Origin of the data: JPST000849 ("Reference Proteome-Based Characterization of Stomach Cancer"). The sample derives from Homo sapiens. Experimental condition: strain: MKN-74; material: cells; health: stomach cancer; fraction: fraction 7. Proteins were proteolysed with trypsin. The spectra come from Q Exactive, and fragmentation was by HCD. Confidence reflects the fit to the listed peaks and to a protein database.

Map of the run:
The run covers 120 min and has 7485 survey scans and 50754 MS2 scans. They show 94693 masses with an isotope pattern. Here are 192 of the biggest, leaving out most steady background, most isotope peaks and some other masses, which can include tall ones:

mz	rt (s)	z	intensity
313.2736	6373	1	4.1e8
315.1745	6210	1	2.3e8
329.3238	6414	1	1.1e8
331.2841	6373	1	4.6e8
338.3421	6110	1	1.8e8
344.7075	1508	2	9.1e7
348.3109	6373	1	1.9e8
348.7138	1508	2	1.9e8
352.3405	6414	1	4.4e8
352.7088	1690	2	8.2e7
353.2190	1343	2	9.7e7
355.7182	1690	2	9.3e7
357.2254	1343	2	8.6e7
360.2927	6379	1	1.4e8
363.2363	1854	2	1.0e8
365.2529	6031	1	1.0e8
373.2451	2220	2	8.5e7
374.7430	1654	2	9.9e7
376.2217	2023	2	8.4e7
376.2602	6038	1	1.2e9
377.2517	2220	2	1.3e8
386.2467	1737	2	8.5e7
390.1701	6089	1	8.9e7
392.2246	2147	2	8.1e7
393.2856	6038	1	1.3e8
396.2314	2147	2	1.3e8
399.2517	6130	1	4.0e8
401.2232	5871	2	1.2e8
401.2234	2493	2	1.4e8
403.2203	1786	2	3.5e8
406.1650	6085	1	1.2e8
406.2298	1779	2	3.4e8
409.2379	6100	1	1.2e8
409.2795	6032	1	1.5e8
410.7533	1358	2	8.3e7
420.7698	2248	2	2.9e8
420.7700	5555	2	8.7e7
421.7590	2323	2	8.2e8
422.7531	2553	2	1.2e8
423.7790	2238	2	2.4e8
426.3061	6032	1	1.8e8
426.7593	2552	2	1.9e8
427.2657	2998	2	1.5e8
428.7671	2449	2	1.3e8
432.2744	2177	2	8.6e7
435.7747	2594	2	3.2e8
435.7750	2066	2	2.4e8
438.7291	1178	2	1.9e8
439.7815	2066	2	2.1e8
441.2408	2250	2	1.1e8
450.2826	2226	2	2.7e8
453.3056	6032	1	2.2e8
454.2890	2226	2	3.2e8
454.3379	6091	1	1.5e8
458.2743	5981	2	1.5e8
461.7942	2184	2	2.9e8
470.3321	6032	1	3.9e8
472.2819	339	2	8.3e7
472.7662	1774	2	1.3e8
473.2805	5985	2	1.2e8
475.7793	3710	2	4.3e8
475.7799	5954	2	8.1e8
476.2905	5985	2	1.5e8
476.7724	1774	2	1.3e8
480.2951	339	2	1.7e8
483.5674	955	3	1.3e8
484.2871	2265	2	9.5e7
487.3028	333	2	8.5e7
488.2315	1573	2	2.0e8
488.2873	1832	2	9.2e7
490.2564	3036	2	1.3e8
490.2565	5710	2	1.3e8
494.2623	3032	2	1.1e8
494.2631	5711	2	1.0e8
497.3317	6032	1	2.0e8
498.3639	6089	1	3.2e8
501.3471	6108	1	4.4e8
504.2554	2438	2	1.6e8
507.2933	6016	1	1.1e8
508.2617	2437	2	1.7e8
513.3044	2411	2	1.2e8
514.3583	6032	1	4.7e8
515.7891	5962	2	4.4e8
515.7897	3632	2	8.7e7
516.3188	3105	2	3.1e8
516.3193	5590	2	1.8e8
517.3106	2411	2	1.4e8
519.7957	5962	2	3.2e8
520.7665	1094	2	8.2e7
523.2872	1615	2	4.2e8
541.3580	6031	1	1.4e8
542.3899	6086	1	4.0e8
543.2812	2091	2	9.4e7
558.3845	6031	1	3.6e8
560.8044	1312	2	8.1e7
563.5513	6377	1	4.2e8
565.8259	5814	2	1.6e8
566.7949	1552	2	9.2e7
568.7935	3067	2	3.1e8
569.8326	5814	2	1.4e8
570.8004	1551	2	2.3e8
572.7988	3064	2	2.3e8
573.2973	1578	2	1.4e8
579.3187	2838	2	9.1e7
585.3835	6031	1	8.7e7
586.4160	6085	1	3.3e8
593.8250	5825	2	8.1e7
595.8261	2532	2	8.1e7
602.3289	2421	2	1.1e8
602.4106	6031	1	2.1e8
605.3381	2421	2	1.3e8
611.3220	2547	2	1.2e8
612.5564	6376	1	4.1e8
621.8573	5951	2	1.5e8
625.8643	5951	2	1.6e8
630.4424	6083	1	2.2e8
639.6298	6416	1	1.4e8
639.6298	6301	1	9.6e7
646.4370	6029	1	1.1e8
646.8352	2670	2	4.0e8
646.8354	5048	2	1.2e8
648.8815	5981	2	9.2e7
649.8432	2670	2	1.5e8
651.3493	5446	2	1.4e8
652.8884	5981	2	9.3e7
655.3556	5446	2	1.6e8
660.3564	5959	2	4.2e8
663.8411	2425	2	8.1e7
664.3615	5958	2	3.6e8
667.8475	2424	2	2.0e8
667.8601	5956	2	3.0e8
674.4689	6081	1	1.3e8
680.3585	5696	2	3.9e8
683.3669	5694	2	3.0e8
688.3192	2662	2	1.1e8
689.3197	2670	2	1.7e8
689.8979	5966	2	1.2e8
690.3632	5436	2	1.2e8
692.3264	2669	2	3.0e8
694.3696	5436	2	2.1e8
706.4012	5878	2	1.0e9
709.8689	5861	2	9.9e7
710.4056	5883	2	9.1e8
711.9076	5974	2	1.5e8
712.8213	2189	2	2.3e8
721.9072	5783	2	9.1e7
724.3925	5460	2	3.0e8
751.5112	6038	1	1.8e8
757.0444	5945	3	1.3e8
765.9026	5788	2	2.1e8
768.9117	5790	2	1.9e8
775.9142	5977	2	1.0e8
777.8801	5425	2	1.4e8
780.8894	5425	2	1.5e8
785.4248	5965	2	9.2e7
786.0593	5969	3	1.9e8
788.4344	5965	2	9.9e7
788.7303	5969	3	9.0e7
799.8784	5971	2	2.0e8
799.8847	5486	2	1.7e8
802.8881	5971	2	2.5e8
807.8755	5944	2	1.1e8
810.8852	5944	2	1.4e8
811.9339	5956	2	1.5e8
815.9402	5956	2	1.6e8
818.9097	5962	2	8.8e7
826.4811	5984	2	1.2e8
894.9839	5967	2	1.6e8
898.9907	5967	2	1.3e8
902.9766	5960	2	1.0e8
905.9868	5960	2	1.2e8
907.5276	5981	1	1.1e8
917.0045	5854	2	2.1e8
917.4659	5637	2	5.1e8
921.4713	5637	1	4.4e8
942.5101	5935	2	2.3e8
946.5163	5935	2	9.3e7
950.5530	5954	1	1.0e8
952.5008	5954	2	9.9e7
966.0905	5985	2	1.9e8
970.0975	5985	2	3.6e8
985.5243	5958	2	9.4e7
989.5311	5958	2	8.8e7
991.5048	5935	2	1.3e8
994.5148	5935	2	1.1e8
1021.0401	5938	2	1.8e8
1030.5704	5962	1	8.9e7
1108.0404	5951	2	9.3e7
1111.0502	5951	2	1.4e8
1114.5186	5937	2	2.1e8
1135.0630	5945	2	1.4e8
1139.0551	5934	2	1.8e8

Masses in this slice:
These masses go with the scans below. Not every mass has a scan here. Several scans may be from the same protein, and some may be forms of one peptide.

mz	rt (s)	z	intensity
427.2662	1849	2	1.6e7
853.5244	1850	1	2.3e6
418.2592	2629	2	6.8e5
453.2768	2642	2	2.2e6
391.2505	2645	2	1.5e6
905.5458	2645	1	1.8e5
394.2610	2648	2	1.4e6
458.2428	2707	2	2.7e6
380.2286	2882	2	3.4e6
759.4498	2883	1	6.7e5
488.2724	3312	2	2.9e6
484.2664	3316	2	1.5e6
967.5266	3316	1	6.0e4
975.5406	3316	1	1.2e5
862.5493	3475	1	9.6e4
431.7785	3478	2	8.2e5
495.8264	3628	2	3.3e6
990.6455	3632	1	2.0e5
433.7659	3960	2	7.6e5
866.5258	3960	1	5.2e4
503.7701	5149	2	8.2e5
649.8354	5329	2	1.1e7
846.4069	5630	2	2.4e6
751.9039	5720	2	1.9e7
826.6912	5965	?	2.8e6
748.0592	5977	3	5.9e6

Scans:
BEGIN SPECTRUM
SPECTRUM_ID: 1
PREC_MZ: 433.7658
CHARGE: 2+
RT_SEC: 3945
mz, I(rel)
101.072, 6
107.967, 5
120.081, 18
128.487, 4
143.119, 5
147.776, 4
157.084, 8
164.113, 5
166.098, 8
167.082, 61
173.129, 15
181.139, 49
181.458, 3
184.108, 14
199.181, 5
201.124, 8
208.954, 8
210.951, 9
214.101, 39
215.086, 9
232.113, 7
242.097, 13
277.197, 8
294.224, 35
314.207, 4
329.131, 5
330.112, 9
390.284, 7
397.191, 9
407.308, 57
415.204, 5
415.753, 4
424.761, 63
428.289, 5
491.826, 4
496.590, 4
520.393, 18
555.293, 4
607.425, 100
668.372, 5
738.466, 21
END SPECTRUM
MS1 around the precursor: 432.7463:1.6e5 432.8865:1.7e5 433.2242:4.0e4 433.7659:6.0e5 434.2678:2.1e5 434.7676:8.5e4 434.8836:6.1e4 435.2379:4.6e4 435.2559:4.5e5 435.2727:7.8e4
Labelled peaks: 181.139 y1 | 294.224 y2 | 407.308 y3 | 520.393 y4 | 607.425 y5 | 738.466 y6 | 164.113 y1-NH3 | 277.197 y2-NH3 | 390.284 y3-NH3 | 242.097 b2-H2O | 329.131 b3-H2O | 330.112 b3-NH3 | 555.293 b5-H2O | 101.072 a1 | 232.113 a2 | 424.761 prec-H2O^2+ | 173.129 int. SL-CO | 201.124 int. SL | 314.207 int. SLL
Peptide matches:
- QMSLLLR(+6) 0.99

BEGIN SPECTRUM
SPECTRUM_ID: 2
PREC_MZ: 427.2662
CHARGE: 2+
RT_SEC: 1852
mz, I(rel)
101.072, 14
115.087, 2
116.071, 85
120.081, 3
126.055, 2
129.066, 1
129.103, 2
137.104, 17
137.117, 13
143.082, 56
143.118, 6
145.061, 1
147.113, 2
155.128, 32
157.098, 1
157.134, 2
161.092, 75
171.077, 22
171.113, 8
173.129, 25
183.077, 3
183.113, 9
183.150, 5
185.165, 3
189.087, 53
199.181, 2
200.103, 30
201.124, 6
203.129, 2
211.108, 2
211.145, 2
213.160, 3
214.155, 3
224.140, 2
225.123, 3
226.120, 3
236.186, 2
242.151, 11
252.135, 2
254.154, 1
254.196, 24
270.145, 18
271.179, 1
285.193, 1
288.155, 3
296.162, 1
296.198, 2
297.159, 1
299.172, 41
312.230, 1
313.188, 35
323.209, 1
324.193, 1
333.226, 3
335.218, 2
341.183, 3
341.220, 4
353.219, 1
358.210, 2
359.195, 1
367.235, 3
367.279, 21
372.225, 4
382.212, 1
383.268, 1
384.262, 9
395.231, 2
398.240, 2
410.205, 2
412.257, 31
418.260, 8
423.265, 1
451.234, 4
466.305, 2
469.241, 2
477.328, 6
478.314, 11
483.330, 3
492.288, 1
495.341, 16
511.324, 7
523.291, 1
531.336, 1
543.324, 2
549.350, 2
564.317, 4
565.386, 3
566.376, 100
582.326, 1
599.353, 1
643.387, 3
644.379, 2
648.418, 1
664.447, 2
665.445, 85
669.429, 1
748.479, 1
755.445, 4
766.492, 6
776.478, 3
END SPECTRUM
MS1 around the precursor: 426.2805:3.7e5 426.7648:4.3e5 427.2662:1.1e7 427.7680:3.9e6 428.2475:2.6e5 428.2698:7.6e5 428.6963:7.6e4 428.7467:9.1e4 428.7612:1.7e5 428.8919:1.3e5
Labelled peaks: 155.128 y1 | 254.196 y2 | 367.279 y3 | 495.341 y4 | 566.376 y5 | 665.445 y6 | 333.226 y6^2+ | 766.492 y7 | 189.087 b2 | 288.155 b3 | 359.195 b4 | 137.117 y1-H2O | 236.186 y2-H2O | 477.328 y4-H2O | 478.314 y4-NH3 | 549.350 y5-NH3 | 648.418 y6-NH3 | 748.479 y7-H2O | 171.077 b2-H2O | 270.145 b3-H2O | 341.183 b4-H2O | 469.241 b5-H2O | 582.326 b6-H2O | 161.092 a2 | 418.260 prec-H2O^2+ | 143.118 int. VA-CO | 171.113 int. VA | 173.129 int. TV-CO | 183.113 int. TV-H2O | 185.165 int. LV-CO | 200.103 int. AQ | 201.124 int. TV | 213.160 int. LV | 214.155 int. QL-CO | 242.151 int. QL | 299.172 int. VAQ | 313.188 int. AQL | 341.220 int. QLV | 412.257 int. VAQL | 101.072 imm Q
Peptide matches:
- STVAQLVK(+8) 0.99

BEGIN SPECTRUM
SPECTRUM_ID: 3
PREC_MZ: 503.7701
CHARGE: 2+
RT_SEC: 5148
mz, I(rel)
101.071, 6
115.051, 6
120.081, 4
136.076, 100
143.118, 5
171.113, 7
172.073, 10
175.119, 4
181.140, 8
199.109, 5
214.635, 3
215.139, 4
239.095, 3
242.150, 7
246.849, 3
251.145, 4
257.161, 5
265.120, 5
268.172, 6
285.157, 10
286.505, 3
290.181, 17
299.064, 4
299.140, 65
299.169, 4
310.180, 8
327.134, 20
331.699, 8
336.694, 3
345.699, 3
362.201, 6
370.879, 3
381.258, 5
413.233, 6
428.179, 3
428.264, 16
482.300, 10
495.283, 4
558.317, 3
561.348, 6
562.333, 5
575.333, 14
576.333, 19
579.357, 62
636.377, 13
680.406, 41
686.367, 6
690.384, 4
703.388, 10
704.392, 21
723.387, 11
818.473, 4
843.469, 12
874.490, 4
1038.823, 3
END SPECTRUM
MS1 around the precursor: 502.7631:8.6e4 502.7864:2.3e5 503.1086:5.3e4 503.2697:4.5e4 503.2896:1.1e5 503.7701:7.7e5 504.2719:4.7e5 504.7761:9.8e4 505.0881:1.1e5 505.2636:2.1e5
Labelled peaks: 181.140 y1 | 268.172 y2 | 381.258 y3 | 482.300 y4 | 579.357 y5 | 290.181 y5^2+ | 680.406 y6 | 843.469 y7 | 327.134 b2 | 428.179 b3 | 251.145 y2-NH3 | 561.348 y5-H2O | 562.333 y5-NH3 | 331.699 y6-H2O^2+ | 413.233 y7-H2O^2+ | 299.140 a2 | 171.113 int. TP-CO | 199.109 int. TP | 215.139 int. TI | 265.120 int. YT | 136.076 imm Y
Peptide matches:
- YYTPTISR(+6) 0.99

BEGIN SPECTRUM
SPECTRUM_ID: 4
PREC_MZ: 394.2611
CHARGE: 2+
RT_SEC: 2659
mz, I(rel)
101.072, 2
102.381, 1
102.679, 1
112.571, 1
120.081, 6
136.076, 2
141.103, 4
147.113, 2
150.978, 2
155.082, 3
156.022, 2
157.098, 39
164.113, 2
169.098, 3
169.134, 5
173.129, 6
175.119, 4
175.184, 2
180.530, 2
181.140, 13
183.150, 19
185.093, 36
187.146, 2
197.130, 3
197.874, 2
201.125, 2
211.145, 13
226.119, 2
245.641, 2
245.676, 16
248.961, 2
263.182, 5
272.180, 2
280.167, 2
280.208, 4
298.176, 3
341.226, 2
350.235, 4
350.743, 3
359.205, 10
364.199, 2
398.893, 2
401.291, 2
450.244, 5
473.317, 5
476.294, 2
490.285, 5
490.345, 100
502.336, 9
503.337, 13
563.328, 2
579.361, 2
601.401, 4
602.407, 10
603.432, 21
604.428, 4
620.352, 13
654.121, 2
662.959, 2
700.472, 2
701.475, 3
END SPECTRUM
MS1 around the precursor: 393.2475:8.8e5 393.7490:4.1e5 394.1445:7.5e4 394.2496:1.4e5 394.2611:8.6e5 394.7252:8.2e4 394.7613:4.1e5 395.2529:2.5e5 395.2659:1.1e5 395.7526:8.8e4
Labelled peaks: 181.140 y1 | 280.208 y2 | 490.345 y4 | 245.676 y4^2+ | 603.432 y5 | 350.743 y6^2+ | 185.093 b2 | 298.176 b3 | 164.113 y1-NH3 | 263.182 y2-NH3 | 473.317 y4-NH3 | 280.167 b3-H2O | 157.098 a2 | 183.150 int. PL-CO | 211.145 int. PL
Peptide matches:
- SPLPIVR(+6) 0.98

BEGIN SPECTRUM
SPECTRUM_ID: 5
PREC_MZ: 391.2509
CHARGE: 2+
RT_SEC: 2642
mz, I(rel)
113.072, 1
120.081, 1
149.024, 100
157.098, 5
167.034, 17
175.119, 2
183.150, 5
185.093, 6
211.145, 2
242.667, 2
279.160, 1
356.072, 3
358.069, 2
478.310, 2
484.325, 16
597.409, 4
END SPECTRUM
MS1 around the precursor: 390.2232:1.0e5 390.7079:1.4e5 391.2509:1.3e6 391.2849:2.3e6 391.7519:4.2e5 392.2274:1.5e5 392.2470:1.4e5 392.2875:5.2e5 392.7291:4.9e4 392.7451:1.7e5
Compared with scan 4, this peptide measures about 6.02 Da lighter. Shared peaks include that scan's b2. Moved by the same mass, divided by the ion's charge: scan 4's y1 to 175.119, y4 to 484.325, y4^2+ to 242.667, y5 to 597.409.
Labelled peaks: 175.119 y1 | 484.325 y4 | 242.667 y4^2+ | 597.409 y5 | 185.093 b2 | 157.098 a2
Peptide matches:
- SPLPIVR 0.95

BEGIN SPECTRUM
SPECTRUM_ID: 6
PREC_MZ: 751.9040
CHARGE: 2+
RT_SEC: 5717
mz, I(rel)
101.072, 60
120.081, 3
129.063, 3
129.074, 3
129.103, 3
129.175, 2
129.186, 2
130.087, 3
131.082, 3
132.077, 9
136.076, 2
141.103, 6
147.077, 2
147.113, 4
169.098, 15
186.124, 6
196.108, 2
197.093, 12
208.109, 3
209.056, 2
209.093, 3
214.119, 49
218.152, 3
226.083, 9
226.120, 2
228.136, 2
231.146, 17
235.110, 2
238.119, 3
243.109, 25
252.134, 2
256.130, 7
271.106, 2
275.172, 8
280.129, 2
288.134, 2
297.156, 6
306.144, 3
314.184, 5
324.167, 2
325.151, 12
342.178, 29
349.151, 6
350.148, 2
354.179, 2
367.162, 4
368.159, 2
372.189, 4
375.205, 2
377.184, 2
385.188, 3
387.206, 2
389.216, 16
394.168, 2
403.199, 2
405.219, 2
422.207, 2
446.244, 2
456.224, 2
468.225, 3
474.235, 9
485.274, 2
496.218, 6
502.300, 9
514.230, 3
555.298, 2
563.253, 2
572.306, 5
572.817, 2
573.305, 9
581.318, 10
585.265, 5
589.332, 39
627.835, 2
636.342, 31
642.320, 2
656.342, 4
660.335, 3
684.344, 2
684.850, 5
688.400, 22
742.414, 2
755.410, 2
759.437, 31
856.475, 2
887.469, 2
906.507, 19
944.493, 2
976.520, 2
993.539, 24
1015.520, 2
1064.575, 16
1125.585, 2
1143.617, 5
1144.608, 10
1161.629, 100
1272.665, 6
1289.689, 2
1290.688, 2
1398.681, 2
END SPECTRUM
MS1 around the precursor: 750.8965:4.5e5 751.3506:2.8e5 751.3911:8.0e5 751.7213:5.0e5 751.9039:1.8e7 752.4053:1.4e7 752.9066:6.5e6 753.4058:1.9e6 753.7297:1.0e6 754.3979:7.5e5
Labelled peaks: 147.113 y1 | 218.152 y2 | 275.172 y3 | 389.216 y4 | 502.300 y5 | 589.332 y6 | 688.400 y7 | 759.437 y8 | 906.507 y9 | 993.539 y10 | 1064.575 y11 | 1161.629 y12 | 581.318 y12^2+ | 1289.689 y13 | 214.119 b2 | 342.178 b3 | 129.103 y1-H2O | 130.087 y1-NH3 | 372.189 y4-NH3 | 485.274 y5-NH3 | 572.306 y6-NH3 | 742.414 y8-NH3 | 976.520 y10-NH3 | 1143.617 y12-H2O | 1144.608 y12-NH3 | 1272.665 y13-NH3 | 636.342 y13-H2O^2+ | 196.108 b2-H2O | 197.093 b2-NH3 | 324.167 b3-H2O | 325.151 b3-NH3 | 422.207 b4-NH3 | 186.124 a2 | 314.184 a3 | 141.103 int. PA-CO | 169.098 int. PA | 226.120 int. QP | 228.136 int. LN | 235.110 int. SF | 238.119 int. PAS-H2O | 243.109 int. NQ | 256.130 int. PAS | 288.134 int. ASF-H2O | 297.156 int. QPA | 306.144 int. ASF | 377.184 int. ASFA | 403.199 int. PASF | 474.235 int. PASFA | 573.305 int. PASFAV | 101.072 imm Q | 120.081 imm F | 1290.688 y13 isotope
Peptide matches:
- VNQPASFAVSLNGAK 0.99

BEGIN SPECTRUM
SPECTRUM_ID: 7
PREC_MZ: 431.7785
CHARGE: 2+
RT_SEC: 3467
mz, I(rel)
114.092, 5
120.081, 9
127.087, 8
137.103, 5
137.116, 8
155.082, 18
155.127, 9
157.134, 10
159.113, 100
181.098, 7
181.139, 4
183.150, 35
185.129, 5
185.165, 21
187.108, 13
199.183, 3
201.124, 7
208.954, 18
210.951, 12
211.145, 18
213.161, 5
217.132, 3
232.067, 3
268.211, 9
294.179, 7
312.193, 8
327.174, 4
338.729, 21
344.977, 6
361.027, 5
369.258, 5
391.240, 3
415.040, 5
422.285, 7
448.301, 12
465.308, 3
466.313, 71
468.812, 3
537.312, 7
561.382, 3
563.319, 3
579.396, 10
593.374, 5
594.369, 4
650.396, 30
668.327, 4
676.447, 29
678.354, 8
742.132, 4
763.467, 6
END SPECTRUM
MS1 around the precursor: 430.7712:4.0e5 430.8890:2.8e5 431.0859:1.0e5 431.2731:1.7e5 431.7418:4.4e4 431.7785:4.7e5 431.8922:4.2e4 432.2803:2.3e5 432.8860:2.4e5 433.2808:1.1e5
Labelled peaks: 155.127 y1 | 268.211 y2 | 369.258 y3 | 466.313 y4 | 579.396 y5 | 676.447 y6 | 338.729 y6^2+ | 187.108 b2 | 137.116 y1-H2O | 448.301 y4-H2O | 561.382 y5-H2O | 159.113 a2 | 183.150 int. PL-CO | 211.145 int. PL | 294.179 int. LPT-H2O | 312.193 int. LPT
Peptide matches:
- SVPLPTLK(+8) 0.99

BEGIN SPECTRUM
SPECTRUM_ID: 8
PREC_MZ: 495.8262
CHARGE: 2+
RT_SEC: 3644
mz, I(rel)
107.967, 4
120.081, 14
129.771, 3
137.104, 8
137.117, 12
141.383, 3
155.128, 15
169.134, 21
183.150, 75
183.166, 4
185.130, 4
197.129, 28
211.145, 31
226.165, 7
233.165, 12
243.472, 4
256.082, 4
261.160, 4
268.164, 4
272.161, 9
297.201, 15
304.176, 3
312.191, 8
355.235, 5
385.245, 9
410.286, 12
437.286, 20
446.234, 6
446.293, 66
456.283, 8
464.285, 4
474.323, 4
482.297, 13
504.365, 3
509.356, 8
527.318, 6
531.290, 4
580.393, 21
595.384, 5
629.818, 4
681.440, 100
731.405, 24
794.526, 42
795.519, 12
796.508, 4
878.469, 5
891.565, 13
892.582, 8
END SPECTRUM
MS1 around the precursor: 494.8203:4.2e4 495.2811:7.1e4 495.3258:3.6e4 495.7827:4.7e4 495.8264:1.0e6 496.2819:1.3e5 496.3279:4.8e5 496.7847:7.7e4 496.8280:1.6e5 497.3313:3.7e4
Labelled peaks: 155.128 y1 | 226.165 y2 | 297.201 y3 | 410.286 y4 | 509.356 y5 | 580.393 y6 | 681.440 y7 | 794.526 y8 | 446.293 y9^2+ | 197.129 b2 | 482.297 b5 | 137.117 y1-H2O | 437.286 y9-H2O^2+ | 464.285 b5-H2O | 169.134 a2 | 183.150 int. PI-CO | 185.130 int. IA | 211.145 int. PI | 272.161 int. TAV | 312.191 int. PIT | 355.235 int. AVIA | 385.245 int. ITAV | 595.384 int. PITAVI
Peptide matches:
- VPITAVIAAK(+8) 0.99

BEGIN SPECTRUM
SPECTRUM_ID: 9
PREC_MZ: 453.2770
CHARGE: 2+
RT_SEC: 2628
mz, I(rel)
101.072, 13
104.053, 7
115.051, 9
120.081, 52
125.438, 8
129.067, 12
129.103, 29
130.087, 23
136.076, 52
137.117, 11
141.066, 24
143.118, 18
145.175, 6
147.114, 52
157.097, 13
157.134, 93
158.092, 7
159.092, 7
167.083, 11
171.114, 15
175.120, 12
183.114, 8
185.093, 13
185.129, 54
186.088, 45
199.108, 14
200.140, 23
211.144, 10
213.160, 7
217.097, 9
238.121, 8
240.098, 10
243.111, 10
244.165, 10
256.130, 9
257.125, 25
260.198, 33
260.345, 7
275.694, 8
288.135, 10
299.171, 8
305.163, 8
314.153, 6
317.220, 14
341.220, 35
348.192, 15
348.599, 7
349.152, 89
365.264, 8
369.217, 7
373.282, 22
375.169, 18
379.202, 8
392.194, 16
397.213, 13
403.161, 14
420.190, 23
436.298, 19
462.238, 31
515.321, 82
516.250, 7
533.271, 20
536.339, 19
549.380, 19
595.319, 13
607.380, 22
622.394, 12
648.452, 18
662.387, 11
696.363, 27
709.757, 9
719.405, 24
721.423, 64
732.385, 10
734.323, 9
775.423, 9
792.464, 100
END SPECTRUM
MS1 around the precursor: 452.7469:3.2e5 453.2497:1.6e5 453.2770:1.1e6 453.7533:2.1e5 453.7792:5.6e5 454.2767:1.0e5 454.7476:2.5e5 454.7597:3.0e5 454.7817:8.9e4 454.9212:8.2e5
Labelled peaks: 147.114 y1 | 260.198 y2 | 373.282 y3 | 536.339 y4 | 607.380 y5 | 721.423 y6 | 792.464 y7 | 185.129 b2 | 299.171 b3 | 533.271 b5 | 129.103 y1-H2O | 130.087 y1-NH3 | 775.423 y7-NH3 | 516.250 b5-NH3 | 157.134 a2 | 257.125 int. ANA | 348.192 int. AYI | 349.152 int. NAY | 420.190 int. ANAY | 462.238 int. NAYI | 136.076 imm Y
Peptide matches:
- IANAYIIK 0.99
Looks chimeric with: GGAGFPTGLK (2+, m/z 452.75): 115.051 b2 | 186.088 b3 | 243.111 b4 | 317.220 y3 | 515.321 y5 | 662.387 y6 | 719.405 y7

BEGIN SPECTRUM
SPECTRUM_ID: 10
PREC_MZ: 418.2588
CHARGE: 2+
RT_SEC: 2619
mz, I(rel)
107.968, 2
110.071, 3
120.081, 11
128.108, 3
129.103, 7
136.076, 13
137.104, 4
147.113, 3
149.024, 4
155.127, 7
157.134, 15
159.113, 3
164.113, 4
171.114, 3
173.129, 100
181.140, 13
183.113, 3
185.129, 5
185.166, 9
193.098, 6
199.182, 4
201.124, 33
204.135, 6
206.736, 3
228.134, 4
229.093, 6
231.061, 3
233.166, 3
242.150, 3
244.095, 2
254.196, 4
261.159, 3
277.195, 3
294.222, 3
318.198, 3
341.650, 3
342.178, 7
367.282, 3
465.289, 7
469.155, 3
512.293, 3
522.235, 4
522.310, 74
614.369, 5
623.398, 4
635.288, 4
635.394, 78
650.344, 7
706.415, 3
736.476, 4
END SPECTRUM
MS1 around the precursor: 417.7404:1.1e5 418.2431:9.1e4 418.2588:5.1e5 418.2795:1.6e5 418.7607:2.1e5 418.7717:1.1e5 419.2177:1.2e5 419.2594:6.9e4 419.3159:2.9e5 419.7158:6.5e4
Labelled peaks: 181.140 y1 | 294.222 y2 | 465.289 y4 | 522.310 y5 | 635.394 y6 | 318.198 y6^2+ | 201.124 b2 | 164.113 y1-NH3 | 277.195 y2-NH3 | 183.113 b2-H2O | 173.129 a2 | 171.114 int. LG | 228.134 int. NI | 229.093 int. GGN | 342.178 int. LGGN
Peptide matches:
- SLLGGNIR(+6) 0.99

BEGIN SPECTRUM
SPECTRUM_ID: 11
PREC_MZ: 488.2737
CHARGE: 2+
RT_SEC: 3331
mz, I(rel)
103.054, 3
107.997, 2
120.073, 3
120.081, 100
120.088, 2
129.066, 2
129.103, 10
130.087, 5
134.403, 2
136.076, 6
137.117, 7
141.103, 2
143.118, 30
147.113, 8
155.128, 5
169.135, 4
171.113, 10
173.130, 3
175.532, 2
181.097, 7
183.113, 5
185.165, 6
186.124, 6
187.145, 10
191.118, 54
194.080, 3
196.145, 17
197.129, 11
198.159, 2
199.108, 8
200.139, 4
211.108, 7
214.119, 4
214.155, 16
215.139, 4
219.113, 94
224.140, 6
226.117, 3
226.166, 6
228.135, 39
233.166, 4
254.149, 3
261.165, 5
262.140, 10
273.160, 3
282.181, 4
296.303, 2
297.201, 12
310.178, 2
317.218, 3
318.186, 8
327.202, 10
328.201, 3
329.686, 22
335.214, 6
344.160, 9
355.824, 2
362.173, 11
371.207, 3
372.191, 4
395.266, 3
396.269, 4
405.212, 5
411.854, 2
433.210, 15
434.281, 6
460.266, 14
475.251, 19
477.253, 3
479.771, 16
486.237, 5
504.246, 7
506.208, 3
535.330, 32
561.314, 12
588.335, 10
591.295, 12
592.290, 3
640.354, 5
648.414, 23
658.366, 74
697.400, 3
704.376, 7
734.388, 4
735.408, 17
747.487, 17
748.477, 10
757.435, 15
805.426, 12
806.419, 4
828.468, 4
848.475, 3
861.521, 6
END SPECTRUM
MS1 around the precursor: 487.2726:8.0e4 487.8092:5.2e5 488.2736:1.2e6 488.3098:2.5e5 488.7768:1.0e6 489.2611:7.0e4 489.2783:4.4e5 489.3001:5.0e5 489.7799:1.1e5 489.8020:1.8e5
Labelled peaks: 155.128 y1 | 226.166 y2 | 297.201 y3 | 460.266 y4 | 561.314 y5 | 658.366 y6 | 329.686 y6^2+ | 757.435 y7 | 828.468 y8 | 219.113 b2 | 318.186 b3 | 137.117 y1-H2O | 640.354 y6-H2O | 191.118 a2 | 143.118 int. AV-CO | 169.135 int. VP-CO | 171.113 int. AV | 181.097 int. PT-H2O | 197.129 int. VP | 199.108 int. PT | 344.160 int. PTY-H2O | 362.173 int. PTY | 433.210 int. PTYA | 504.246 int. PTYAA | 120.081 imm F | 136.076 imm Y
Peptide matches:
- FAVPTYAAK(+8) 0.99

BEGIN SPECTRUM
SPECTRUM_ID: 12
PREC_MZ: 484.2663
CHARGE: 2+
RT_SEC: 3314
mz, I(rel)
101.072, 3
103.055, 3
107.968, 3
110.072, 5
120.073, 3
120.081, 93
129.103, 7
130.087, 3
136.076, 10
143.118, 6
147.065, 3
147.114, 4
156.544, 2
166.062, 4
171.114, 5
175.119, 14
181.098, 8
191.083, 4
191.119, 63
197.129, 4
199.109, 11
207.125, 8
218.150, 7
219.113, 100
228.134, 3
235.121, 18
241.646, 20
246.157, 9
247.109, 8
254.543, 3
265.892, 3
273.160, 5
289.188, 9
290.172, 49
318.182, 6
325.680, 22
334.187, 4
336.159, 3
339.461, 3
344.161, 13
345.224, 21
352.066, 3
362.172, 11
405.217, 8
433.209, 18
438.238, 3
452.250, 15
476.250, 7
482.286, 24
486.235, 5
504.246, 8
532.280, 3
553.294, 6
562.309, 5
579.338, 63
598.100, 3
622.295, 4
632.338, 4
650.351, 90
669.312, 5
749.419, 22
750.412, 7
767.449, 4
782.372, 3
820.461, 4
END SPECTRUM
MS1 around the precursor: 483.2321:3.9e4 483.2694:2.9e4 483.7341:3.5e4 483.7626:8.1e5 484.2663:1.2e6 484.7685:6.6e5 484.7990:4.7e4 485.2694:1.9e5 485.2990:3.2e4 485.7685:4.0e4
Relative to scan 11, the neutral mass is about 8.01 Da lighter. Shared peaks include scan 11's b2 and b3. Moved by the same mass: scan 11's y1 to 147.114, y2 to 218.150, y3 to 289.188, y4 to 452.250, y5 to 553.294.
Labelled peaks: 147.114 y1 | 218.150 y2 | 289.188 y3 | 452.250 y4 | 553.294 y5 | 650.351 y6 | 325.680 y6^2+ | 749.419 y7 | 820.461 y8 | 219.113 b2 | 318.182 b3 | 129.103 y1-H2O | 130.087 y1-NH3 | 632.338 y6-H2O | 191.119 a2 | 143.118 int. AV-CO | 171.114 int. AV | 181.098 int. PT-H2O | 197.129 int. VP | 199.109 int. PT | 336.159 int. TYA | 344.161 int. PTY-H2O | 362.172 int. PTY | 433.209 int. PTYA | 504.246 int. PTYAA | 120.081 imm F | 136.076 imm Y
Peptide matches:
- FAVPTYAAK 0.99

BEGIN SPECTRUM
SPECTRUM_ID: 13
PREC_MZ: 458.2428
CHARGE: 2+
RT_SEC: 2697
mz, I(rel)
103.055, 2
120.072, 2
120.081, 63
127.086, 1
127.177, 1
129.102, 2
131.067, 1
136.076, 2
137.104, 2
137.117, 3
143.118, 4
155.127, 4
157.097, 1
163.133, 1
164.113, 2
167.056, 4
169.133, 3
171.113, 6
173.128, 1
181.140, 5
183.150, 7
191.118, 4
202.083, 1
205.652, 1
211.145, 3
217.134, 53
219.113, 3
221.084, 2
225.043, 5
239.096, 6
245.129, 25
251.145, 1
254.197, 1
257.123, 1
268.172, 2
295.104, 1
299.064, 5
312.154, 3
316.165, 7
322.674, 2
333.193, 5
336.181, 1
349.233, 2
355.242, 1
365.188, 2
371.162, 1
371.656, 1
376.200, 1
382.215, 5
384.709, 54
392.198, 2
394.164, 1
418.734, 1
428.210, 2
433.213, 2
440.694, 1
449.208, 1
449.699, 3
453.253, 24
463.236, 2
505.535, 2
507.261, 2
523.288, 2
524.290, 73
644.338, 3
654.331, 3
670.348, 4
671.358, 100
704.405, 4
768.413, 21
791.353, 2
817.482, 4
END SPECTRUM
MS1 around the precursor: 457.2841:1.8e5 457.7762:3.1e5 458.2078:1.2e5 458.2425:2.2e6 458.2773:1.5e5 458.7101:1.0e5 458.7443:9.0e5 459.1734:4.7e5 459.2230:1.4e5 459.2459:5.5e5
Labelled peaks: 181.140 y1 | 268.172 y2 | 382.215 y3 | 453.253 y4 | 524.290 y5 | 671.358 y6 | 336.181 y6^2+ | 768.413 y7 | 384.709 y7^2+ | 245.129 b2 | 392.198 b3 | 463.236 b4 | 164.113 y1-NH3 | 251.145 y2-NH3 | 365.188 y3-NH3 | 507.261 y5-NH3 | 654.331 y6-NH3 | 376.200 y7-NH3^2+ | 217.134 a2 | 191.118 int. FA-CO | 202.083 int. NS | 219.113 int. FA | 257.123 int. AAN | 316.165 int. PFA | 120.081 imm F
Peptide matches:
- FPFAANSR(+6) 0.99

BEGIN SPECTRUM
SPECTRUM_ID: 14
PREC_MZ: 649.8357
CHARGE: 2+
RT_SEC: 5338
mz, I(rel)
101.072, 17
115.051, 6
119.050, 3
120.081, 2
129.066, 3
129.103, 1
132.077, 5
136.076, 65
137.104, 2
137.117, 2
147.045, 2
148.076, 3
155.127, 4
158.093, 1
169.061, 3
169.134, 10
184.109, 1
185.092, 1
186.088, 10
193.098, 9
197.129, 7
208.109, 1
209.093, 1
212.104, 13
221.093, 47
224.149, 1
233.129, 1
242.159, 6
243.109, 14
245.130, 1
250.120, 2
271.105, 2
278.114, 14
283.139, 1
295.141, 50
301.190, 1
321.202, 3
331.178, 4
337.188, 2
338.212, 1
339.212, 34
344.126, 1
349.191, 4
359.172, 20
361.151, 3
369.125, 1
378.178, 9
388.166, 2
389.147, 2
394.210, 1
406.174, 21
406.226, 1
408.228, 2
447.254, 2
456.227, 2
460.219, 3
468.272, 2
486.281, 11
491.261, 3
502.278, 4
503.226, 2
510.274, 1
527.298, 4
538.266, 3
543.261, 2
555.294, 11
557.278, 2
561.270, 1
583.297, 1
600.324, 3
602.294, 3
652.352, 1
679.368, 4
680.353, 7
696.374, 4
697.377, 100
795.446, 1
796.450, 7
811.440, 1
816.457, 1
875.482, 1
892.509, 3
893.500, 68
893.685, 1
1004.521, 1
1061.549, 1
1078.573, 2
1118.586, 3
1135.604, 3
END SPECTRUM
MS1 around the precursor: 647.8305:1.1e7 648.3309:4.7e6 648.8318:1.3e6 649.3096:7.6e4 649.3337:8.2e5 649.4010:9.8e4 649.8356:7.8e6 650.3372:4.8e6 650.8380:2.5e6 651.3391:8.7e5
Labelled peaks: 155.127 y1 | 242.159 y2 | 339.212 y3 | 486.281 y4 | 600.324 y5 | 697.377 y6 | 349.191 y6^2+ | 796.450 y7 | 893.500 y8 | 447.254 y8^2+ | 1078.573 y10 | 1135.604 y11 | 221.093 b2 | 278.114 b3 | 406.174 b4 | 503.226 b5 | 602.294 b6 | 137.117 y1-H2O | 224.149 y2-H2O | 321.202 y3-H2O | 468.272 y4-H2O | 583.297 y5-NH3 | 679.368 y6-H2O | 680.353 y6-NH3 | 875.482 y8-H2O | 502.278 y9-H2O^2+ | 1061.549 y10-NH3 | 388.166 b4-H2O | 389.147 b4-NH3 | 193.098 a2 | 250.120 a3 | 378.178 a4 | 115.051 int. GG | 158.093 int. GQ-CO | 169.134 int. PV-CO | 184.109 int. PN-CO | 185.092 int. PS | 186.088 int. GQ | 197.129 int. PV | 212.104 int. PN | 243.109 int. GGQ | 245.130 int. FP | 283.139 int. GQP | 359.172 int. PNF | 408.228 int. PVPN | 456.227 int. PNFP | 543.261 int. PNFPS | 555.294 int. PVPNF | 101.072 imm Q | 120.081 imm F | 136.076 imm Y
Peptide matches:
- YGGQPVPNFPSK(+8) 0.99

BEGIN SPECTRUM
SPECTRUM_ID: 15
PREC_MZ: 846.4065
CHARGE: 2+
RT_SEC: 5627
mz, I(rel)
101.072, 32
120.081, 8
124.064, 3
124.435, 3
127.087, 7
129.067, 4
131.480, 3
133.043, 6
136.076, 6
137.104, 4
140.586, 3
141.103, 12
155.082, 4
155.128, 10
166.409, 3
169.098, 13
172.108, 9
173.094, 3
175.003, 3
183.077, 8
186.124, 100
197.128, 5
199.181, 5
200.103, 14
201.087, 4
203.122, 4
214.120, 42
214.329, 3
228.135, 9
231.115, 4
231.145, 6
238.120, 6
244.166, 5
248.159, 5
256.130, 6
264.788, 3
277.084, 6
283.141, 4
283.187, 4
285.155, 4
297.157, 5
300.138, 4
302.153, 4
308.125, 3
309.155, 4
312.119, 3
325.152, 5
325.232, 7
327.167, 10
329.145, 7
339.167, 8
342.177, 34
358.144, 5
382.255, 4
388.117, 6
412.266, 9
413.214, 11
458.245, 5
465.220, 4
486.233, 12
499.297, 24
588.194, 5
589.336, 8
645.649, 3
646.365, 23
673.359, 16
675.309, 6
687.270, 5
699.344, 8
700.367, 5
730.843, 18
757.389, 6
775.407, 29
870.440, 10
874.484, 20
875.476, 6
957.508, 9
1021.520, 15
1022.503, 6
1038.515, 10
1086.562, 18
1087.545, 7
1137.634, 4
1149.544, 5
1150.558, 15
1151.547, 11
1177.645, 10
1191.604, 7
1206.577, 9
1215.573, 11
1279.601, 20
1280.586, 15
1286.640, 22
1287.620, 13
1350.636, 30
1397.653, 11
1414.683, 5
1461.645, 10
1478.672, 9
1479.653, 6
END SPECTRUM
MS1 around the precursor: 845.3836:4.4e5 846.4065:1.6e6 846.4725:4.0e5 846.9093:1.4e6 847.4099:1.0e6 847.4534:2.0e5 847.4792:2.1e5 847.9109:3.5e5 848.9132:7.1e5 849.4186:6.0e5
Labelled peaks: 155.128 y1 | 325.232 y3 | 412.266 y4 | 499.297 y5 | 646.365 y6 | 775.407 y7 | 874.484 y8 | 1021.520 y9 | 1150.558 y10 | 1279.601 y11 | 1350.636 y12 | 214.120 b2 | 342.177 b3 | 413.214 b4 | 757.389 y7-H2O | 957.508 y9-CH4SO | 1086.562 y10-CH4SO | 1286.640 y12-CH4SO | 730.843 y13-H2O^2+ | 325.152 b3-NH3 | 186.124 a2 | 172.108 int. QA-CO | 173.094 int. AE-CO | 183.077 int. AE-H2O | 200.103 int. QA | 201.087 int. AE | 228.135 int. VQ | 277.084 int. EM(ox) | 329.145 int. QAE | 101.072 imm Q | 120.081 imm F
Peptide matches:
- NVQAEEM(ox)VEFSSGLK(+8) 0.99

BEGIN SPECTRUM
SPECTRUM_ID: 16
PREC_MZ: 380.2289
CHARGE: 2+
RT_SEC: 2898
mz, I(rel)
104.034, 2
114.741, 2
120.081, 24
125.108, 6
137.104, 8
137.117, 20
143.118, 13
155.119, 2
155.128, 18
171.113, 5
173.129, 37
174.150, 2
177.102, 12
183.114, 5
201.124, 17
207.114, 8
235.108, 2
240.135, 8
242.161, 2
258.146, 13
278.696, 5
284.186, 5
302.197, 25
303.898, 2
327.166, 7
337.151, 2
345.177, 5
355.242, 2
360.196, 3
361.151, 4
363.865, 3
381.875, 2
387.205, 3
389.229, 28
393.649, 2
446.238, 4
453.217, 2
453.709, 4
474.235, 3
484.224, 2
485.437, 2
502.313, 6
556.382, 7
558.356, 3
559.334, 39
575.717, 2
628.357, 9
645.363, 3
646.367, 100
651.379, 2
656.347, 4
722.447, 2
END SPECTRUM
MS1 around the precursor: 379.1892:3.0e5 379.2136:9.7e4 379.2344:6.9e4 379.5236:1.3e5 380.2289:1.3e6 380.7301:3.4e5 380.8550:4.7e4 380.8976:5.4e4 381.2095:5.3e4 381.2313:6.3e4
Labelled peaks: 155.128 y1 | 302.197 y2 | 389.229 y3 | 502.313 y4 | 559.334 y5 | 646.367 y6 | 201.124 b2 | 258.146 b3 | 137.117 y1-H2O | 284.186 y2-H2O | 628.357 y6-H2O | 183.114 b2-H2O | 240.135 b3-H2O | 173.129 a2 | 143.118 int. GL-CO | 171.113 int. GL | 207.114 int. SF-CO | 235.108 int. SF | 345.177 int. SGLS | 120.081 imm F
Peptide matches:
- LSGLSFK(+8) 0.99

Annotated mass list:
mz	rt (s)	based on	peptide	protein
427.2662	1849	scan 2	STVAQLVK(+8)	ATP5F1A
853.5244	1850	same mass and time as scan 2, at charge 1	STVAQLVK(+8)	ATP5F1A
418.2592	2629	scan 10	SLLGGNIR(+6)	ACSL3
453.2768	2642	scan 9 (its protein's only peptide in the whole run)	IANAYIIK	RMDN1 (rests on one peptide)
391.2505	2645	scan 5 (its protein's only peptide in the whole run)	SPLPIVR	NCAPD2 (rests on one peptide)
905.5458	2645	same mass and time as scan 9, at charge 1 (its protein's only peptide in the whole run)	IANAYIIK	RMDN1 (rests on one peptide)
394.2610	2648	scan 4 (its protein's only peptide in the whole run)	SPLPIVR(+6)	NCAPD2 (rests on one peptide)
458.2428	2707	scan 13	FPFAANSR(+6)	DLD
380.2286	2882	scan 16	LSGLSFK(+8)	MARCKSL1
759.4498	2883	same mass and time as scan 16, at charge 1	LSGLSFK(+8)	MARCKSL1
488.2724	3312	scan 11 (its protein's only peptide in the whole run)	FAVPTYAAK(+8)	ADAM9 (rests on one peptide)
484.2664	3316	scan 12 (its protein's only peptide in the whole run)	FAVPTYAAK	ADAM9 (rests on one peptide)
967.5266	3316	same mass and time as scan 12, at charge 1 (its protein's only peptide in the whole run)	FAVPTYAAK	ADAM9 (rests on one peptide)
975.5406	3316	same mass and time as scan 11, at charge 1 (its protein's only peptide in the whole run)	FAVPTYAAK(+8)	ADAM9 (rests on one peptide)
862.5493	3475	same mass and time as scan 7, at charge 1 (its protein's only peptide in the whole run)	SVPLPTLK(+8)	TOX4 (rests on one peptide)
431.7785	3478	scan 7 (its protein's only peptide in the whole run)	SVPLPTLK(+8)	TOX4 (rests on one peptide)
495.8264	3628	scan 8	VPITAVIAAK(+8)	TPP2
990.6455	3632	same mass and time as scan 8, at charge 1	VPITAVIAAK(+8)	TPP2
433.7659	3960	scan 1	QMSLLLR(+6)	ATP5F1A
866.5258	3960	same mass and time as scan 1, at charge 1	QMSLLLR(+6)	ATP5F1A
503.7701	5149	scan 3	YYTPTISR(+6)	PSMB2
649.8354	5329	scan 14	YGGQPVPNFPSK(+8)	FLNA
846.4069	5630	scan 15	NVQAEEM(ox)VEFSSGLK(+8)	ATP5F1A
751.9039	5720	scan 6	VNQPASFAVSLNGAK	FLNA
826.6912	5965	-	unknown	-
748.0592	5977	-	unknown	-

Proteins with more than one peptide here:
- Scans 1, 2 and 15: 3 peptides of ATP synthase F(1) complex subunit alpha, mitochondrial (ATP5F1A, P25705). These scans cover residues 89-103, 254-261 and 323-329 of its 553 residues.
- Scans 6 and 14: 2 peptides of Filamin-A (FLNA, P21333). These scans cover residues 1235-1246 and 2347-2361 of its 2647 residues.